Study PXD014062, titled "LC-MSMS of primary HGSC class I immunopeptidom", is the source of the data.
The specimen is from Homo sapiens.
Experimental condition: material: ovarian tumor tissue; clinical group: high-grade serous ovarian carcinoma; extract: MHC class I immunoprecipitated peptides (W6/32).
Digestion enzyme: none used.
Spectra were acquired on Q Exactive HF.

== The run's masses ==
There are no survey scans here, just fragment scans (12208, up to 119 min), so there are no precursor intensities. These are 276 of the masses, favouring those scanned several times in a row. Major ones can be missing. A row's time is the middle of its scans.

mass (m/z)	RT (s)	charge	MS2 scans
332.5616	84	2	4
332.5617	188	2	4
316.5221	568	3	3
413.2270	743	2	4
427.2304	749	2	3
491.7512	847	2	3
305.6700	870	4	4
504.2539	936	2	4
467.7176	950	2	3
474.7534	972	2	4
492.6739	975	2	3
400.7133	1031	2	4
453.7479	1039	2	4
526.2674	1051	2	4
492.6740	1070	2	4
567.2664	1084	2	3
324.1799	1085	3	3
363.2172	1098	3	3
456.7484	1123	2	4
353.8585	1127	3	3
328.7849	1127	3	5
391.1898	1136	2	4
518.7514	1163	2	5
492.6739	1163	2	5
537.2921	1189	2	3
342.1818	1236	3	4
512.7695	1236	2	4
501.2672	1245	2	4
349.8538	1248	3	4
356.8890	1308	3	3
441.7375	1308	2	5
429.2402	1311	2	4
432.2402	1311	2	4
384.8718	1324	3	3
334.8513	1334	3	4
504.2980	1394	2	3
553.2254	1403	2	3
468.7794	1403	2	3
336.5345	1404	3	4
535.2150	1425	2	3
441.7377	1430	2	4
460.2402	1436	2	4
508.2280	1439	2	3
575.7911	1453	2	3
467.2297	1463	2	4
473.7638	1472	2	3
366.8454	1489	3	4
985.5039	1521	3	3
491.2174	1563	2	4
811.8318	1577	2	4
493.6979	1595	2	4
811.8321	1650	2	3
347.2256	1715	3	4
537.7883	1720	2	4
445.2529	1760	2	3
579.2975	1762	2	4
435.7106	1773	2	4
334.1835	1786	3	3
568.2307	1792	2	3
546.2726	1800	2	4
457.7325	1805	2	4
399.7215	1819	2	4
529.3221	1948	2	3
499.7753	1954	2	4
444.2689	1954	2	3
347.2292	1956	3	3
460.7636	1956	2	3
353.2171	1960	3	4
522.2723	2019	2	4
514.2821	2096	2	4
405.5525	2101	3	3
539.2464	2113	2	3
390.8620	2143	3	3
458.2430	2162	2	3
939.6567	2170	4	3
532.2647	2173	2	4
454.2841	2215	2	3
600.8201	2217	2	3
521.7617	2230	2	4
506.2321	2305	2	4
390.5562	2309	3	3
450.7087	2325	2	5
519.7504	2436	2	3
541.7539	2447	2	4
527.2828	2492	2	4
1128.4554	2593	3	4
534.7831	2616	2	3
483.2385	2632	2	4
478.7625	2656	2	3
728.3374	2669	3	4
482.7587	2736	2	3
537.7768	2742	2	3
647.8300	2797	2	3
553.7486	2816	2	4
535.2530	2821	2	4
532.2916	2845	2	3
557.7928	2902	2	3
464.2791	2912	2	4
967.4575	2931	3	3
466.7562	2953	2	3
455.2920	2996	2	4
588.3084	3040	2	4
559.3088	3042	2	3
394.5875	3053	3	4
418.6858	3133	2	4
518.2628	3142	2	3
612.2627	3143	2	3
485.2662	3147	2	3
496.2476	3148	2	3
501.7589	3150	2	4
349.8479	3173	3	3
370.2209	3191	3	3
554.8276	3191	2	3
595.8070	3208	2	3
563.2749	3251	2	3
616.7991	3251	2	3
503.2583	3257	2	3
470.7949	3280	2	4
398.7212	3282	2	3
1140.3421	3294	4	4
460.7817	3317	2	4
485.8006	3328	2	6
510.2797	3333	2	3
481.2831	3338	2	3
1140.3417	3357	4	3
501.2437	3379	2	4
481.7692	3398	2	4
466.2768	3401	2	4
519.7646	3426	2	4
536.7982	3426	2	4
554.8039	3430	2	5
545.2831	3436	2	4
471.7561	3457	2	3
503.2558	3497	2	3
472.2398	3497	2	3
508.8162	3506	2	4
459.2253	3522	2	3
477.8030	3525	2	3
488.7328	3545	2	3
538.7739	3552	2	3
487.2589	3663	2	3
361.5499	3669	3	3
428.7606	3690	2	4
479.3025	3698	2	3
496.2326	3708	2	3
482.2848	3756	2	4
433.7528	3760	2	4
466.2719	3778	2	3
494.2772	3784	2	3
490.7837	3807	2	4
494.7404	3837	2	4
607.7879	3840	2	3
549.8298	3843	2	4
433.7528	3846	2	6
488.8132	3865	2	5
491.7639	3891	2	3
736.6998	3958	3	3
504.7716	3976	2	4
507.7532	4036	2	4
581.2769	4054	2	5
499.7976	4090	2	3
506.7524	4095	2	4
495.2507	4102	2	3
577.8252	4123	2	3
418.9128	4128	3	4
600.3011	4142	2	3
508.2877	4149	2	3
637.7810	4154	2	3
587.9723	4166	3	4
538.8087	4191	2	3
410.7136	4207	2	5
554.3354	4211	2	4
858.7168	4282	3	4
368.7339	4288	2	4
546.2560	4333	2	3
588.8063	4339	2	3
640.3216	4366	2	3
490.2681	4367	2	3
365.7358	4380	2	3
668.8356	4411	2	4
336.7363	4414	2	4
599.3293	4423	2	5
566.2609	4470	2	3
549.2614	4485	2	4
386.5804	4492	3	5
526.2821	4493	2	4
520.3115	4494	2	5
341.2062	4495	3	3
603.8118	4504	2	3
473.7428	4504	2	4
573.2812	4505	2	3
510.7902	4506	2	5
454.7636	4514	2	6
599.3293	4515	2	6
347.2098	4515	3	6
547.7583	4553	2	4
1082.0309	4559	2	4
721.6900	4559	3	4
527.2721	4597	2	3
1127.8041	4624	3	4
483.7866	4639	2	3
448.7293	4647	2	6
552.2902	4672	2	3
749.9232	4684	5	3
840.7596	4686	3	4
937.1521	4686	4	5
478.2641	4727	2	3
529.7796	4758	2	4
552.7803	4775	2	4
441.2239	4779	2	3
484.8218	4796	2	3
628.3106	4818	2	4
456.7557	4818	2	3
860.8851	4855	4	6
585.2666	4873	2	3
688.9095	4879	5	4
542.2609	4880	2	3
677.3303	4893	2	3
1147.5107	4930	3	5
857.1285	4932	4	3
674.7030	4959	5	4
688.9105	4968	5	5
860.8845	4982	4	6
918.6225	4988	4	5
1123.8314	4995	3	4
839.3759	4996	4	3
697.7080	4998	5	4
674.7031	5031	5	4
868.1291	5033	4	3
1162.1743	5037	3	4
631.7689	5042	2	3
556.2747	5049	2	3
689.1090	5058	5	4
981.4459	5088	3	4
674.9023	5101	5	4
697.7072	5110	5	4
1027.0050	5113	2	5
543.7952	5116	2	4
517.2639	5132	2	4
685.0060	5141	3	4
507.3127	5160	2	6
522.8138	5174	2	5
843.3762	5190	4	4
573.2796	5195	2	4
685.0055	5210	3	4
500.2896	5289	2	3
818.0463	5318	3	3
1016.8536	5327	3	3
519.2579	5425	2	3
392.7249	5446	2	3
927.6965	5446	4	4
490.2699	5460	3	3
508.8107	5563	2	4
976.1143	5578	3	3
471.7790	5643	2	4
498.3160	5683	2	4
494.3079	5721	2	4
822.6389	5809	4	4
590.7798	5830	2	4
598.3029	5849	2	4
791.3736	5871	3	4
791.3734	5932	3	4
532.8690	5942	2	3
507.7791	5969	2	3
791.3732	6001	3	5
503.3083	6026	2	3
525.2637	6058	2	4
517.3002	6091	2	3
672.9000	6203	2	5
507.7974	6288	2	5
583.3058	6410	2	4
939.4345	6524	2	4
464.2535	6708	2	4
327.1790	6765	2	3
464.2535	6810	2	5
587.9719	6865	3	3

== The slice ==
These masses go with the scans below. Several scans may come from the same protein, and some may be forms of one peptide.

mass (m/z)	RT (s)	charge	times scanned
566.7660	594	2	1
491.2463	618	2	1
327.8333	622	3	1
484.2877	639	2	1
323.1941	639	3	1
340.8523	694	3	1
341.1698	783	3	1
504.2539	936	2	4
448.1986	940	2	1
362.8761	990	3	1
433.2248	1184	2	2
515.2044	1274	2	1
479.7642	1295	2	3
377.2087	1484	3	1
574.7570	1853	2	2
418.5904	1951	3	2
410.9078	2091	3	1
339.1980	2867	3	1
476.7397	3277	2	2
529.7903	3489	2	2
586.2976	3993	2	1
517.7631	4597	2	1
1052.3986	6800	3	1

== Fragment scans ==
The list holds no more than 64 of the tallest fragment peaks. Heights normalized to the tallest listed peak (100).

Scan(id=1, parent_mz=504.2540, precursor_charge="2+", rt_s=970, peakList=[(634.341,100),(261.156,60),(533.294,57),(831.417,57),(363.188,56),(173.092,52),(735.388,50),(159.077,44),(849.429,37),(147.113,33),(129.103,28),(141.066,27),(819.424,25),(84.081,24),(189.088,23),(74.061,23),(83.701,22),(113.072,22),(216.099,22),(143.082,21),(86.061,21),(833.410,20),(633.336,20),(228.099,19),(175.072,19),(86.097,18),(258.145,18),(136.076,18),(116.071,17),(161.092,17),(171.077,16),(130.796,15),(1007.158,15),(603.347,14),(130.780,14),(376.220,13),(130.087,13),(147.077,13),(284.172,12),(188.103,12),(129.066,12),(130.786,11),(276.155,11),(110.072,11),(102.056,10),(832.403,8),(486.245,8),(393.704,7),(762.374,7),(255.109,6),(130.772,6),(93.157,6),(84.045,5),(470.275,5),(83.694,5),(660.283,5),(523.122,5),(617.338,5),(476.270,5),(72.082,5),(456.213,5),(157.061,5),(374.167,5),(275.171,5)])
Peak identities: 74.061 = immonium T, 84.045 = immonium E-18, 84.081 = immonium K-17, 86.097 = immonium L/I, 102.056 = immonium E, 129.103 = y1-18, 130.087 = y1-17, 141.066 = b2-18, 147.113 = y1, 159.077 = b2, 188.103 = TN-28 internal, 216.099 = TN internal, 255.109 = b3-18, 258.145 = y2-18, 276.155 = y2, 363.188 = y3, 374.167 = b4, 476.270 = y4, 533.294 = y5, 634.341 = y6, 735.388 = y7, 831.417 = y8-18, 832.403 = y8-17, 849.429 = y8
Candidates:
1) GTNTTGISEK (very strong)

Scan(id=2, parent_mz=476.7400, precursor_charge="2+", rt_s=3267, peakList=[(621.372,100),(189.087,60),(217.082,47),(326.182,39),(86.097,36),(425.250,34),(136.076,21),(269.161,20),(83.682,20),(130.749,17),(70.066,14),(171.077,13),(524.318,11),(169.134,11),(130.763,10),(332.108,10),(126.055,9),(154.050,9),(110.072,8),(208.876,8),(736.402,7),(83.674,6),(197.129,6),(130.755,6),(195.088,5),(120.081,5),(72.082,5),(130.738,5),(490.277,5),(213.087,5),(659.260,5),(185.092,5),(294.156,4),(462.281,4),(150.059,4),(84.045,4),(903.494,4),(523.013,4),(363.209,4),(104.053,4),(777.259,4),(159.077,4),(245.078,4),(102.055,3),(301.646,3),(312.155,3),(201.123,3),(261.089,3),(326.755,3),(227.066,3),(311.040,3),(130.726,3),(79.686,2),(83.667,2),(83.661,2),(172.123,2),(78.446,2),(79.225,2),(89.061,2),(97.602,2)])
Peak identities: 70.066 = immonium P, 72.082 = immonium V, 84.045 = immonium E-18, 86.097 = immonium L/I, 102.055 = immonium E, 110.072 = immonium H, 169.134 = PV-28 internal, 185.092 = DP-28 internal, 189.087 = a2, 195.088 = GH internal, 197.129 = PV internal, 213.087 = DP internal, 217.082 = b2, 227.066 = ED-18 internal, 245.078 = ED internal, 269.161 = y2, 294.156 = VGH internal, 312.155 = DPV internal, 326.182 = y3, 332.108 = b3, 425.250 = y4, 490.277 = PVVGH internal, 524.318 = y5, 621.372 = y6, 736.402 = y7
Candidates:
1) SEDPVVGHL (very strong)

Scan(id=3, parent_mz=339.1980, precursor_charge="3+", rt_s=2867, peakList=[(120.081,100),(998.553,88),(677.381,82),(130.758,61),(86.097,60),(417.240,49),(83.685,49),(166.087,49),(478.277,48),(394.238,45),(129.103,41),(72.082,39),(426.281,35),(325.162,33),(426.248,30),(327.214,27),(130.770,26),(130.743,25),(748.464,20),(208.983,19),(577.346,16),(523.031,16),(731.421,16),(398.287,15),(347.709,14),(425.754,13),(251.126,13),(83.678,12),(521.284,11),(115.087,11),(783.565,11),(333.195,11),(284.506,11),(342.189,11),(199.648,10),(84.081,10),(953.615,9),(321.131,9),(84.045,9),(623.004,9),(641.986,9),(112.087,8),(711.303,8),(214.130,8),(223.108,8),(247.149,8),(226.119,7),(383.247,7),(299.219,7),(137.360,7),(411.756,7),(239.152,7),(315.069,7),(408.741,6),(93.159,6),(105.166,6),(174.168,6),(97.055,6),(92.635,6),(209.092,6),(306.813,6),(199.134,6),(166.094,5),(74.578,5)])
Peak identities: 72.082 = immonium V, 84.045 = immonium Q-17, 112.087 = immonium R-17, 120.081 = immonium F, 166.087 = y1, 223.108 = y2, 325.162 = b3-17, 333.195 = prec-18^3+, 342.189 = b3, 347.709 = b6^2+, 417.240 = b8-17^2+, 425.754 = b8^2+, 478.277 = y4, 521.284 = b5-17, 577.346 = y5, 677.381 = b6-17, 731.421 = y7
Candidates:
1) QRGPVRVGF (very strong)

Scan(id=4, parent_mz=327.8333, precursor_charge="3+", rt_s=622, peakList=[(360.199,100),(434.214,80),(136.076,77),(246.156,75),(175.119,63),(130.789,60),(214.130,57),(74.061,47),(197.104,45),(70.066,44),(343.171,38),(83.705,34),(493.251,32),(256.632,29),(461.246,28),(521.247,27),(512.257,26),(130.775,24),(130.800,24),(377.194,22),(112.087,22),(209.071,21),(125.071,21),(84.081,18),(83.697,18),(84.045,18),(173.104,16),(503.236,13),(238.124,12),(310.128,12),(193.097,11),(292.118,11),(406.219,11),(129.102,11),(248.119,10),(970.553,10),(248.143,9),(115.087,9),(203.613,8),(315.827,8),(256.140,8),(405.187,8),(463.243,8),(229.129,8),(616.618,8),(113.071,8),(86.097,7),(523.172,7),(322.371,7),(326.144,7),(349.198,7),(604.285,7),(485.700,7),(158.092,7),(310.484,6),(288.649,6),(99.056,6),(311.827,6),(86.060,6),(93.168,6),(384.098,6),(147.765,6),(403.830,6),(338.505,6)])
Peak identities: 74.061 = immonium T, 99.056 = b2-17^2+, 112.087 = immonium R-17, 136.076 = immonium Y, 158.092 = y1-17, 175.119 = y1, 197.104 = b2-17, 214.130 = b2, 229.129 = y2-17, 246.156 = y2, 343.171 = y3-17, 349.198 = a3, 360.199 = y3, 377.194 = b3, 406.219 = a4, 434.214 = b4, 461.246 = y4, 493.251 = a5, 503.236 = b5-18, 521.247 = b5, 604.285 = b6-18
Candidates:
1) GRYGSTNAR (very strong)

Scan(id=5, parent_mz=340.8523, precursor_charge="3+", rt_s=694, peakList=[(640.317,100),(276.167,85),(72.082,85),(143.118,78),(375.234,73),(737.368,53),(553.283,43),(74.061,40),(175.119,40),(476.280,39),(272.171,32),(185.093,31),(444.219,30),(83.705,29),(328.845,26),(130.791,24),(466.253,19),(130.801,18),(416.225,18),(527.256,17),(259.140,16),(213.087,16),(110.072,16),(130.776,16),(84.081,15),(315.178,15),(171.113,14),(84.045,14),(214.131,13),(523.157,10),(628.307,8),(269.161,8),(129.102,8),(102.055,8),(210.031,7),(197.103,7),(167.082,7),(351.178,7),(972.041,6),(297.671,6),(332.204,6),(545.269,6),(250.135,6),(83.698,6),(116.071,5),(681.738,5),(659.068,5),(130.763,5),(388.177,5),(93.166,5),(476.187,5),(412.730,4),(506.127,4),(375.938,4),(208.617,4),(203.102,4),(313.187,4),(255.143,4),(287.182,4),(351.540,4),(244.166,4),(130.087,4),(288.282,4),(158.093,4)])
Peak identities: 72.082 = immonium V, 74.061 = immonium T, 84.045 = immonium E-18, 102.055 = immonium E, 158.093 = b3^2+, 175.119 = y1, 197.103 = b2-17, 214.131 = b2, 259.140 = y2-17, 276.167 = y2, 287.182 = a3, 315.178 = b3, 375.234 = y3, 416.225 = a4, 444.219 = b4, 476.280 = y4, 527.256 = b5-18, 545.269 = b5, 628.307 = b6-18
Candidates:
1) GRTETTVTR (very strong)
Probable second peptide in the scan: AVDPSSGHPR, charge 3, m/z 341.50; its peaks: 171.113 = b2, 272.171 = y2, 466.253 = y4, 553.283 = y5, 640.317 = y6, 737.368 = y7

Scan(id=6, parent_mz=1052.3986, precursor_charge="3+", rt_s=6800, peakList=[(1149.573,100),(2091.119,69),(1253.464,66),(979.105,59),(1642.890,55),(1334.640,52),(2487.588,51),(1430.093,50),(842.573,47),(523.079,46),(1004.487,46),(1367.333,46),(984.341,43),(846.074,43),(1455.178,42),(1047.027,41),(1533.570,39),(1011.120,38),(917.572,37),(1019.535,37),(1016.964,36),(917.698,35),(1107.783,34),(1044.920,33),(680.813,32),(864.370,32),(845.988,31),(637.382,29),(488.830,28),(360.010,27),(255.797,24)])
Peak identities: none
Candidates: no confident match

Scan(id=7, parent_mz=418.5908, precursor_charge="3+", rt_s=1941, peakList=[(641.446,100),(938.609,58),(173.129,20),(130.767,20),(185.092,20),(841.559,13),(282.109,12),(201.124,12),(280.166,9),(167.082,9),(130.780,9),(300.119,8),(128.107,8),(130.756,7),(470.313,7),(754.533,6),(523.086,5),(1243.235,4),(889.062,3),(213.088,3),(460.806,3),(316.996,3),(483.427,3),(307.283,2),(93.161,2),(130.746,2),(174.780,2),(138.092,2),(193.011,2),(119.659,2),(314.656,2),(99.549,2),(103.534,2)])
Peak identities: 167.082 = PS-18 internal, 173.129 = a2, 185.092 = PS internal, 201.124 = b2, 213.088 = DP internal, 282.109 = DPS-18 internal, 300.119 = DPS internal, 460.806 = y8-18^2+, 641.446 = y5, 754.533 = y6, 841.559 = y7, 938.609 = y8
Candidates:
1) VTDPSIPIRKK (very strong)

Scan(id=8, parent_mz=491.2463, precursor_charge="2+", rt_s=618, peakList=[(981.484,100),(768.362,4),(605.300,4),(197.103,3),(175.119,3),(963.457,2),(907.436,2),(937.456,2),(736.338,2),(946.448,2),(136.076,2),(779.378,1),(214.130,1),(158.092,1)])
Peak identities: 136.076 = immonium Y, 158.092 = y1-17, 175.119 = y1, 197.103 = b2-17, 214.130 = b2, 605.300 = y6, 736.338 = b7, 768.362 = y7, 907.436 = y8-17, 981.484 = prec
Candidates:
1) GRYGSTNAR (very strong)

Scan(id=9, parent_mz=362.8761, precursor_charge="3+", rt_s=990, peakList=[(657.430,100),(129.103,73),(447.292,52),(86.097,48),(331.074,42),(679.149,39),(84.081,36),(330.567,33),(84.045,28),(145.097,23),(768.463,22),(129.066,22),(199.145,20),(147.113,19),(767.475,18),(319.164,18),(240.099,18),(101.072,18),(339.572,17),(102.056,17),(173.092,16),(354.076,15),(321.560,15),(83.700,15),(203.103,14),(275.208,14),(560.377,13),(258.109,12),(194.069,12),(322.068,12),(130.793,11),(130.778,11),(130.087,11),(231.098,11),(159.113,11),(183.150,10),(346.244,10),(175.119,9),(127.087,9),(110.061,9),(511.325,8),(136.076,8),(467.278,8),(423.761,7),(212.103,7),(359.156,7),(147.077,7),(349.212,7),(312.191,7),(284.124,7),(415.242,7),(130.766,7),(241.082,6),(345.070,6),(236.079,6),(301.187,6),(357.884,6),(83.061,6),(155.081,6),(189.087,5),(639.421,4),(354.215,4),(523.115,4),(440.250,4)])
Peak identities: 84.045 = immonium E-18, 84.081 = immonium K-17, 86.097 = immonium L/I, 101.072 = immonium Q, 102.056 = immonium E, 129.103 = y1-18, 130.087 = y1-17, 145.097 = a2, 147.113 = y1, 155.081 = b2-18, 173.092 = b2, 275.208 = y2, 284.124 = b3-18, 301.187 = TAK internal, 312.191 = PLT internal, 346.244 = y3, 359.156 = TEQ internal, 440.250 = QPLT internal, 447.292 = y4, 511.325 = PLTAK internal, 560.377 = y5, 639.421 = y6-18, 657.430 = y6, 767.475 = y7-18, 768.463 = y7-17
Candidates:
1) ATEQPLTAKK (very strong)

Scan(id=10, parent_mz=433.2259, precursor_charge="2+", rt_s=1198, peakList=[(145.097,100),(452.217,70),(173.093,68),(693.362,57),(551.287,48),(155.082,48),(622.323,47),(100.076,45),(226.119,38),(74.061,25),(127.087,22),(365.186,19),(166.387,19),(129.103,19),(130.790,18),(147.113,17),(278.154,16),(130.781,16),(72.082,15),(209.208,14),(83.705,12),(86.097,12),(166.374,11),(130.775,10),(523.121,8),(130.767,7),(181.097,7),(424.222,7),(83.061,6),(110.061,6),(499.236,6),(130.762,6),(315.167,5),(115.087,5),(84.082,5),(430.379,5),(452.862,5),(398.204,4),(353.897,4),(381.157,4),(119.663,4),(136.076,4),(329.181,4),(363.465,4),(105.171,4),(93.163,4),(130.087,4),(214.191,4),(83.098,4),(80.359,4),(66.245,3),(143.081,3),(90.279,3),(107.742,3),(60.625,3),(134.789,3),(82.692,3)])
Peak identities: 72.082 = immonium V, 74.061 = immonium T, 84.082 = immonium K-17, 115.087 = AA-28 internal, 129.103 = y1-18, 130.087 = y1-17, 143.081 = AA internal, 145.097 = a2, 147.113 = y1, 155.082 = b2-18, 173.093 = b2, 226.119 = b3-18, 278.154 = y2, 315.167 = b4, 329.181 = AAVS internal, 365.186 = y3, 424.222 = prec-18^2+, 452.217 = y4, 551.287 = y5, 622.323 = y6, 693.362 = y7
Candidates:
1) ATAAVSSMK (very strong)

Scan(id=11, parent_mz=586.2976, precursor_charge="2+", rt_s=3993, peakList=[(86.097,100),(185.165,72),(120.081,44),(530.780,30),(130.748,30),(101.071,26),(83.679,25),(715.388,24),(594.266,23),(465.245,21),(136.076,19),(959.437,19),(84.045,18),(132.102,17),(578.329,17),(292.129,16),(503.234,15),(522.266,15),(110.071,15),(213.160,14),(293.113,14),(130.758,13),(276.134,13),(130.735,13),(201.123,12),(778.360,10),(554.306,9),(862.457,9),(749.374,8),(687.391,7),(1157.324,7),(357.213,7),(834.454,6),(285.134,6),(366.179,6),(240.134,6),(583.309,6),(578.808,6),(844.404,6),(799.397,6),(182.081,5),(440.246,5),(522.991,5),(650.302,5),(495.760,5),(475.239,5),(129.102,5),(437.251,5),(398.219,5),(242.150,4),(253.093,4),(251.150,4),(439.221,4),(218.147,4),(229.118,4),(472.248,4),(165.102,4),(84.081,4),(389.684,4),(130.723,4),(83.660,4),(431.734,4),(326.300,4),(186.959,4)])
Peak identities: 84.045 = immonium Q-17, 86.097 = immonium L/I, 101.071 = immonium Q, 110.071 = immonium H, 120.081 = immonium F, 136.076 = immonium Y, 182.081 = y1, 185.165 = a2, 213.160 = b2, 251.150 = HI internal, 253.093 = DH internal, 276.134 = FQ internal, 285.134 = HF internal, 292.129 = y2-18, 293.113 = y2-17, 366.179 = DHI internal, 398.219 = IHF internal, 431.734 = b7^2+, 437.251 = a4, 465.245 = b4, 495.760 = b8^2+, 503.234 = DHIH internal, 578.329 = b5, 594.266 = y4, 687.391 = a6, 715.388 = b6, 844.404 = y6, 862.457 = b7, 959.437 = y7
Candidates:
1) IVDHIHFQY (very strong)

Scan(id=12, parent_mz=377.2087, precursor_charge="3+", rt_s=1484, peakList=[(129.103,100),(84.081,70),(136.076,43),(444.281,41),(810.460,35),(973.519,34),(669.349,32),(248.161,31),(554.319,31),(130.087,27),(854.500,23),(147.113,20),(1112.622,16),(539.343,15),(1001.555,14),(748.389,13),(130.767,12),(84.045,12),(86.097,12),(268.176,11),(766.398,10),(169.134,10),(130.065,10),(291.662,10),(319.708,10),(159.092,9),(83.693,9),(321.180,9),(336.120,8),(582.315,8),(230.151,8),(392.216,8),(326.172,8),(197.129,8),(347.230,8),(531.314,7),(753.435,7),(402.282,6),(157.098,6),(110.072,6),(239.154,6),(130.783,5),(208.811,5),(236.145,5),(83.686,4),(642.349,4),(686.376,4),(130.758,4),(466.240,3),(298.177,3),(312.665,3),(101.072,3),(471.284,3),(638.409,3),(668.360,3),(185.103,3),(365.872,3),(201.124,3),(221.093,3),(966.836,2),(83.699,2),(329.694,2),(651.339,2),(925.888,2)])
Peak identities: 84.081 = immonium K-17, 110.072 = immonium H, 129.103 = a2, 130.087 = y1-17, 136.076 = immonium Y, 147.113 = y1, 157.098 = b2, 319.708 = y5^2+, 336.120 = YGD internal, 402.282 = y3, 539.343 = y4, 638.409 = y5, 753.435 = y6, 810.460 = y7, 973.519 = y8
Candidates:
1) GVYGDVHRVK (very strong)

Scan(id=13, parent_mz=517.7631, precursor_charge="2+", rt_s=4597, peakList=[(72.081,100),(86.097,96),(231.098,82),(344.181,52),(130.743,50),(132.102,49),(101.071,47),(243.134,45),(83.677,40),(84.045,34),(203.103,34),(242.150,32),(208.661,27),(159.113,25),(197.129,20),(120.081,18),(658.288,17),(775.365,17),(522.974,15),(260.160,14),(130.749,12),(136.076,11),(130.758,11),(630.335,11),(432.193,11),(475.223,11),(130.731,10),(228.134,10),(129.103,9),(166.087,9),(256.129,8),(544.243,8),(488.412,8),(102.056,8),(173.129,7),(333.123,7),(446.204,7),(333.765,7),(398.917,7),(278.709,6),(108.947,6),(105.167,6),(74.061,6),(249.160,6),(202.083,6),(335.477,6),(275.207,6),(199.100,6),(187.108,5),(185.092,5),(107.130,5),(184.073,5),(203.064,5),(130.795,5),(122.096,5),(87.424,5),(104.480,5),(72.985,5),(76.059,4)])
Peak identities: 72.081 = immonium V, 74.061 = a1, 84.045 = immonium E-18, 86.097 = immonium L/I, 101.071 = immonium Q, 102.056 = immonium E, 132.102 = y1, 184.073 = SN-18 internal, 202.083 = SN internal, 203.103 = a2, 228.134 = VQ internal, 231.098 = b2, 242.150 = y2-18, 243.134 = y2-17, 260.160 = y2, 333.123 = MSN internal, 344.181 = b3, 432.193 = MSNV internal, 446.204 = IMSN internal, 475.223 = b4, 544.243 = b5-18, 658.288 = b6-18, 775.365 = b7
Candidates:
1) TEIMSNVQL (very strong)

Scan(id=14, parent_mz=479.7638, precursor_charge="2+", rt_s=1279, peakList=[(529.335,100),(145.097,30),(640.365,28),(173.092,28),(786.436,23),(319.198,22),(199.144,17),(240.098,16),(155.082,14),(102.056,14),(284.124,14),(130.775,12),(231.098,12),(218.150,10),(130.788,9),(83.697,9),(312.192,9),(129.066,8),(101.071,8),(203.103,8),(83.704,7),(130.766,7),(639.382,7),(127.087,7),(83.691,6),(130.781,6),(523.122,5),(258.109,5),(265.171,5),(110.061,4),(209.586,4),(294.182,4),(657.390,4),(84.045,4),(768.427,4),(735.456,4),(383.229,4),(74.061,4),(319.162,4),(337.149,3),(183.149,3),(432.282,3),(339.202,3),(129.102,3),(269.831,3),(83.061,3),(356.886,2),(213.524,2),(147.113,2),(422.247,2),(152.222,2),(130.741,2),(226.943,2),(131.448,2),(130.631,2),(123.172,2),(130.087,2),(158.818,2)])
Compared with scan 9, this peptide measures about 128.09 Da lighter. Shared peaks include scan 9's b2 and y1. Shifted by that mass: scan 9's y3 to 218.150 (y2 here), y4 to 319.198 (y3 here), y5 to 432.282 (y4 here), y6 to 529.335 (y5 here).
Peak identities: 74.061 = immonium T, 84.045 = immonium E-18, 101.071 = immonium Q, 102.056 = immonium E, 129.102 = y1-18, 130.087 = y1-17, 145.097 = a2, 147.113 = y1, 155.082 = b2-18, 173.092 = b2, 203.103 = TE-28 internal, 218.150 = y2, 231.098 = TE internal, 240.098 = EQ-18 internal, 258.109 = EQ internal, 265.171 = y5^2+, 284.124 = b3-18, 294.182 = PLT-18 internal, 312.192 = PLT internal, 319.198 = y3, 339.202 = QPL internal, 383.229 = PLTA internal, 432.282 = y4, 529.335 = y5, 639.382 = y6-18, 640.365 = y6-17, 657.390 = y6, 768.427 = y7-18, 786.436 = y7
Candidates:
1) ATEQPLTAK (very strong)

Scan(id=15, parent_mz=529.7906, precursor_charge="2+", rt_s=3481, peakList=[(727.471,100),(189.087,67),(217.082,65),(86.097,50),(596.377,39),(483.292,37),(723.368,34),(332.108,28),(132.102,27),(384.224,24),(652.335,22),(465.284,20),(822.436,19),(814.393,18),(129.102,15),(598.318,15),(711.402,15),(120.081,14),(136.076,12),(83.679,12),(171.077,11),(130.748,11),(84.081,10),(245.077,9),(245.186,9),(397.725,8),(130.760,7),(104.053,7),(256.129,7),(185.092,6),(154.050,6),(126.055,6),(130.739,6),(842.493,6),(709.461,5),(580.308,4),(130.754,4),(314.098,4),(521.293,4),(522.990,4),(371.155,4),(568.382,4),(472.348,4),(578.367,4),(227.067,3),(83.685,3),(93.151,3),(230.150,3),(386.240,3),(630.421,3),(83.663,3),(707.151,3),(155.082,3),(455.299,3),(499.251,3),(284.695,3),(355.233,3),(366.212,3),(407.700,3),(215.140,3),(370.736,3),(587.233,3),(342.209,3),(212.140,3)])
Peak identities: 84.081 = immonium K-17, 86.097 = immonium L/I, 132.102 = y1, 155.082 = PG internal, 189.087 = a2, 212.140 = TK-18 internal, 217.082 = b2, 227.067 = ED-18 internal, 230.150 = TK internal, 245.077 = ED internal, 245.186 = y2, 256.129 = PGT internal, 314.098 = b3-18, 332.108 = b3, 355.233 = y7-18^2+, 371.155 = DPGT internal, 384.224 = PGTK internal, 386.240 = GTKV internal, 407.700 = b8^2+, 472.348 = y4, 483.292 = PGTKV internal, 587.233 = b6, 596.377 = PGTKVL internal, 630.421 = y6, 709.461 = y7-18, 727.471 = y7, 814.393 = b8, 842.493 = y8
Candidates:
1) SEDPGTKVLL (very strong)

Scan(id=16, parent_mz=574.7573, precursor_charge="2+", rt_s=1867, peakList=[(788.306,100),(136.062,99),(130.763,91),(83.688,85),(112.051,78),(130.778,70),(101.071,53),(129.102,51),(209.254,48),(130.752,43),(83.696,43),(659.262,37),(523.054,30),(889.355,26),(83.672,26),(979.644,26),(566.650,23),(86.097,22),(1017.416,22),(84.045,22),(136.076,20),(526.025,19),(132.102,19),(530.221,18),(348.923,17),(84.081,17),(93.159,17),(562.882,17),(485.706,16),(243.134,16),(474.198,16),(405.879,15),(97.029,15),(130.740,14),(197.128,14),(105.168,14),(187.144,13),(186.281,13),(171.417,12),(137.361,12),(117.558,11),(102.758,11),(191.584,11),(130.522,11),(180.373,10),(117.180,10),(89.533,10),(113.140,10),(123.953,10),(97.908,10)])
Peak identities: 84.045 = immonium E-18, 86.097 = immonium L/I, 101.071 = immonium Q, 132.102 = y1, 243.134 = y2-17, 530.221 = b4, 659.262 = b5, 788.306 = b6, 889.355 = b7, 1017.416 = b8
Candidates:
1) REEDEETQL (very strong)

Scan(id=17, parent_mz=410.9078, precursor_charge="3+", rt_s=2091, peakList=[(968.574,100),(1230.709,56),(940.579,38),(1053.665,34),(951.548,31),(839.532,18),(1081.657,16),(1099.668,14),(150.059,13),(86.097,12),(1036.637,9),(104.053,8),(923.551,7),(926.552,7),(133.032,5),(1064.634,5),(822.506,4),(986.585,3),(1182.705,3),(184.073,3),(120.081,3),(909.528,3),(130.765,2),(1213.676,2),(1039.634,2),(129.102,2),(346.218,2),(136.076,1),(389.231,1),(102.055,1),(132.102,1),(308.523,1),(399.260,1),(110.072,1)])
Peak identities: 86.097 = immonium L/I, 102.055 = immonium E, 104.053 = immonium M, 150.059 = y1, 822.506 = b6-17, 839.532 = b6, 940.579 = a7, 951.548 = b7-17, 968.574 = b7, 1053.665 = a8, 1064.634 = b8-17, 1081.657 = b8, 1230.709 = prec
Candidates:
1) RRKRLEEIM (strong)

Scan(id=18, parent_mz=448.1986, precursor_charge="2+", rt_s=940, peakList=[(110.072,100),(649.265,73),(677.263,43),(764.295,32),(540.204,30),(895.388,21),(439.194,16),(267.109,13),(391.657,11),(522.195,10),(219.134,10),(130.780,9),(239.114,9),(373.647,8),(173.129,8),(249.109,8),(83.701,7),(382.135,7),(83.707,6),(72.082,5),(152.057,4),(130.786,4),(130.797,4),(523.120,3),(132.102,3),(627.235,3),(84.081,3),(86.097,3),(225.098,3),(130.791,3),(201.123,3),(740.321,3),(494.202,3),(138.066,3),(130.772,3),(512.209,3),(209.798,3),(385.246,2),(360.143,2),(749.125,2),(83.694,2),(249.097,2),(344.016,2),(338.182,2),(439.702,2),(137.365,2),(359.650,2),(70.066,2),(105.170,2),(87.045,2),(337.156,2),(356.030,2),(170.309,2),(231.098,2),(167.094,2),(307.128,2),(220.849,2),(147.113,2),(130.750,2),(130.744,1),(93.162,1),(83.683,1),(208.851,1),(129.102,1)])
Peak identities: 86.097 = immonium L/I, 110.072 = immonium H, 132.102 = y1, 201.123 = y2-18, 219.134 = y2, 225.098 = HS internal, 239.114 = a2, 249.097 = b2-18, 267.109 = b2, 338.182 = y3-18, 373.647 = b7-18^2+, 382.135 = b3, 439.194 = prec-18^2+, 512.209 = a5, 522.195 = b5-18, 540.204 = b5, 649.265 = a6, 677.263 = b6, 740.321 = y7-18, 764.295 = b7, 895.388 = prec
Candidates:
1) HEDTGHSL (very strong)

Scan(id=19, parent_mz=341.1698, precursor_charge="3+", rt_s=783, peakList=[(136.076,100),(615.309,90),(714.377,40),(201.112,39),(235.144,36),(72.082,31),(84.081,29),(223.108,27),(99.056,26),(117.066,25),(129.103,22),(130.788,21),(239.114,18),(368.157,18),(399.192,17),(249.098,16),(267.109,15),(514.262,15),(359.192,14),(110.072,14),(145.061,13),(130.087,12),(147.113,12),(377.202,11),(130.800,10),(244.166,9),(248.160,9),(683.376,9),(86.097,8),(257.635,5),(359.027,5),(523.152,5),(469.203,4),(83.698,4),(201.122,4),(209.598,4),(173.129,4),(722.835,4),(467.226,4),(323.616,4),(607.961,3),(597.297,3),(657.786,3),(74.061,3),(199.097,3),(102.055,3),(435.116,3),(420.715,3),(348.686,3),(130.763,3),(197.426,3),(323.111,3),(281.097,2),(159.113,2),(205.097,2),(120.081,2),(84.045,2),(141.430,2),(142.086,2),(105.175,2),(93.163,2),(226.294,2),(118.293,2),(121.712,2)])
Peak identities: 72.082 = immonium V, 74.061 = y1^2+, 84.045 = immonium E-18, 84.081 = immonium K-17, 102.055 = immonium E, 110.072 = immonium H, 117.066 = a2, 129.103 = y1-18, 130.087 = y1-17, 136.076 = immonium Y, 145.061 = b2, 147.113 = y1, 173.129 = VT-28 internal, 201.122 = VT internal, 239.114 = TH internal, 248.160 = y2, 249.098 = HE-18 internal, 257.635 = y4^2+, 267.109 = HE internal, 348.686 = y6-18^2+, 359.192 = y3-18, 368.157 = THE internal, 377.202 = y3, 467.226 = VTHE internal, 469.203 = THET internal, 514.262 = y4, 597.297 = y5-18, 615.309 = y5, 714.377 = y6
Candidates:
1) GSYVTHETK (very strong)

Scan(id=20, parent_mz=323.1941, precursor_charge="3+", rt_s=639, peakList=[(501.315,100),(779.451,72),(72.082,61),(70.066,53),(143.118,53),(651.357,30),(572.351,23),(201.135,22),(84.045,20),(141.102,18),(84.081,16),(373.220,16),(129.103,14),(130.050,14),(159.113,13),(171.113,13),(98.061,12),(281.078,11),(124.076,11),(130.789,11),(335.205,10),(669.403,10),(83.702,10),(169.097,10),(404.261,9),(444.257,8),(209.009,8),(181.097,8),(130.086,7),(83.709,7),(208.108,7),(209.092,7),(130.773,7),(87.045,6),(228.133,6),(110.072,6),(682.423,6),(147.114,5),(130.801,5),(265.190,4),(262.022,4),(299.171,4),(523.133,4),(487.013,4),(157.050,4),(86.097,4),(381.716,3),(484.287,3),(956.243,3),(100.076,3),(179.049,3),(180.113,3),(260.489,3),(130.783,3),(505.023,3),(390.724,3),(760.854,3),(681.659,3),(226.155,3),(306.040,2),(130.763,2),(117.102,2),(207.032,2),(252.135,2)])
Peak identities: 70.066 = immonium P, 72.082 = immonium V, 84.045 = immonium Q-17, 84.081 = immonium K-17, 129.103 = y1-18, 130.086 = y1-17, 141.102 = PA-28 internal, 143.118 = a2, 147.114 = y1, 169.097 = PA internal, 171.113 = b2, 228.133 = VQ internal, 299.171 = b3, 335.205 = y6^2+, 390.724 = y7-17^2+, 404.261 = y3, 484.287 = y4-17, 501.315 = y4, 572.351 = y5, 669.403 = y6, 779.451 = y7-18
Candidates:
1) AVQPAPTRK (very strong)

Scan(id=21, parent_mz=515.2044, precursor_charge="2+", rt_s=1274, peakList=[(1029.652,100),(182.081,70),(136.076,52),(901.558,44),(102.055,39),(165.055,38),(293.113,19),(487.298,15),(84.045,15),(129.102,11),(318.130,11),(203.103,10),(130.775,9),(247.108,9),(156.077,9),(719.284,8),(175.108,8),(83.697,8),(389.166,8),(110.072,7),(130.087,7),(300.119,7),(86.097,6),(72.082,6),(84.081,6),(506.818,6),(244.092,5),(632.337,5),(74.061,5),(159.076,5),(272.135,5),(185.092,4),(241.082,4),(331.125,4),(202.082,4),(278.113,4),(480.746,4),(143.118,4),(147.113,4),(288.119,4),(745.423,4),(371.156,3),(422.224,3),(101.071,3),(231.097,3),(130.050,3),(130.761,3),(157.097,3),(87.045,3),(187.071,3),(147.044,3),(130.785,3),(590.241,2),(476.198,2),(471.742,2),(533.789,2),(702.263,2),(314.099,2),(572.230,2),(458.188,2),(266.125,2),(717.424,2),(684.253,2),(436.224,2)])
Peak identities: 74.061 = a1, 84.045 = immonium E-18, 102.055 = immonium E, 136.076 = immonium Y, 175.108 = a2, 182.081 = y1, 185.092 = b2-18, 203.103 = b2, 288.119 = TDA internal, 293.113 = y2-18, 300.119 = b3-18, 318.130 = b3, 331.125 = SNE internal, 371.156 = b4-18, 389.166 = b4, 458.188 = b5-18, 476.198 = b5, 572.230 = b6-18, 590.241 = b6, 702.263 = b7-17, 719.284 = b7
Candidates:
1) TTDASNEEY (very strong)

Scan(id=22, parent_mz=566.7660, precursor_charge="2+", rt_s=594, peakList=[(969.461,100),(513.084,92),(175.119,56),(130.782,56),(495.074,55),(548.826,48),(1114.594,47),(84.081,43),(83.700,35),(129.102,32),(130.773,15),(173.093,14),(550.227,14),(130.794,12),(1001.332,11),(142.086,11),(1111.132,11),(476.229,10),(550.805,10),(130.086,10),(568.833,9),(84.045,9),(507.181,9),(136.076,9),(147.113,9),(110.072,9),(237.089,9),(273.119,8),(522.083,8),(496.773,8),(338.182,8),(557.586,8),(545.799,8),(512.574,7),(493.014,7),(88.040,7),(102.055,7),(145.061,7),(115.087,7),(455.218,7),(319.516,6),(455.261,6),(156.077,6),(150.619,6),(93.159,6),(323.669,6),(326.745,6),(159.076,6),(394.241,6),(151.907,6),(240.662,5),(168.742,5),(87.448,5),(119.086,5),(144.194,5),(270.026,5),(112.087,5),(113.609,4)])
Peak identities: none
Candidates: no confident match

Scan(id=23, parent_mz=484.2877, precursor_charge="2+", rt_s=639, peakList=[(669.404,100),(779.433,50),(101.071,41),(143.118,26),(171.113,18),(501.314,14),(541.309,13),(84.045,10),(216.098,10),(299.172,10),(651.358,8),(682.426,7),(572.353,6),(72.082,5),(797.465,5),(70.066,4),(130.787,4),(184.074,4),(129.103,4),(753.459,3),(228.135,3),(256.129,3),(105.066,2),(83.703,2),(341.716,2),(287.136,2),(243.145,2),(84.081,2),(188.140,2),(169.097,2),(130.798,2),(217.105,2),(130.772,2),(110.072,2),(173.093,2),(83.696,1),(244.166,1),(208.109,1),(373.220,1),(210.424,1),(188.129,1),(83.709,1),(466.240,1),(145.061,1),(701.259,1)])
The same neutral mass as scan 20, at another charge and at about the same time. Recurring here: scan 20's b2, b3, y4, y5 and y6.
Peak identities: 70.066 = immonium P, 72.082 = immonium V, 84.045 = immonium Q-17, 84.081 = immonium K-17, 101.071 = immonium Q, 129.103 = y1-18, 143.118 = a2, 169.097 = PA internal, 171.113 = b2, 228.135 = VQ internal, 299.172 = b3, 501.314 = y4, 572.353 = y5, 669.404 = y6, 797.465 = y7
Candidates:
1) AVQPAPTRK (very strong)

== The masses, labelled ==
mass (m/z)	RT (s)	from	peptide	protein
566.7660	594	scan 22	unknown	-
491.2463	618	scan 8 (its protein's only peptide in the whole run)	GRYGSTNAR	BIRC6 (rests on one peptide)
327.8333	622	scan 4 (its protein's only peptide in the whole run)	GRYGSTNAR	BIRC6 (rests on one peptide)
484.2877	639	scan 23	AVQPAPTRK	SH3D19
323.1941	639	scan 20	AVQPAPTRK	SH3D19
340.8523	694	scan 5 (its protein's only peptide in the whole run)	GRTETTVTR	HAX1 (rests on one peptide)
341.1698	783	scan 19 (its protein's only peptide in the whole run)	GSYVTHETK	DYNLL1 (or a close relative) (rests on one peptide)
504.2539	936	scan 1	GTNTTGISEK	IFI44
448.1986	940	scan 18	HEDTGHSL	ADA2
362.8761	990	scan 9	ATEQPLTAKK	SIL1
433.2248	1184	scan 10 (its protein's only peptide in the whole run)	ATAAVSSMK	ADD3 (rests on one peptide)
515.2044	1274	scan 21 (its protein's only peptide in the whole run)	TTDASNEEY	ITGB1BP1 (rests on one peptide)
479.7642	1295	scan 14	ATEQPLTAK	SIL1
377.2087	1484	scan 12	GVYGDVHRVK	PTBP3
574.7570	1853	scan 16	REEDEETQL	FRG1
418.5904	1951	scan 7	VTDPSIPIRKK	ELF4
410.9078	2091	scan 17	RRKRLEEIM	MAP7D1
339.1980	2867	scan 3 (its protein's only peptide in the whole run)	QRGPVRVGF	SIK2 (rests on one peptide)
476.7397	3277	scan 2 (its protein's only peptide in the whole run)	SEDPVVGHL	METTL1 (rests on one peptide)
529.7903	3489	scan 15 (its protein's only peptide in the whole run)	SEDPGTKVLL	INTS11 (rests on one peptide)
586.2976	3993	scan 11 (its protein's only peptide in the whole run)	IVDHIHFQY	ALG8 (rests on one peptide)
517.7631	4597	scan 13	TEIMSNVQL	PSMD2
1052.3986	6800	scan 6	unknown	-

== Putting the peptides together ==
- Scans 9 and 14: 2 peptides of Nucleotide exchange factor SIL1 (SIL1, Q9H173). These scans cover residues 278-287 of its 461 residues.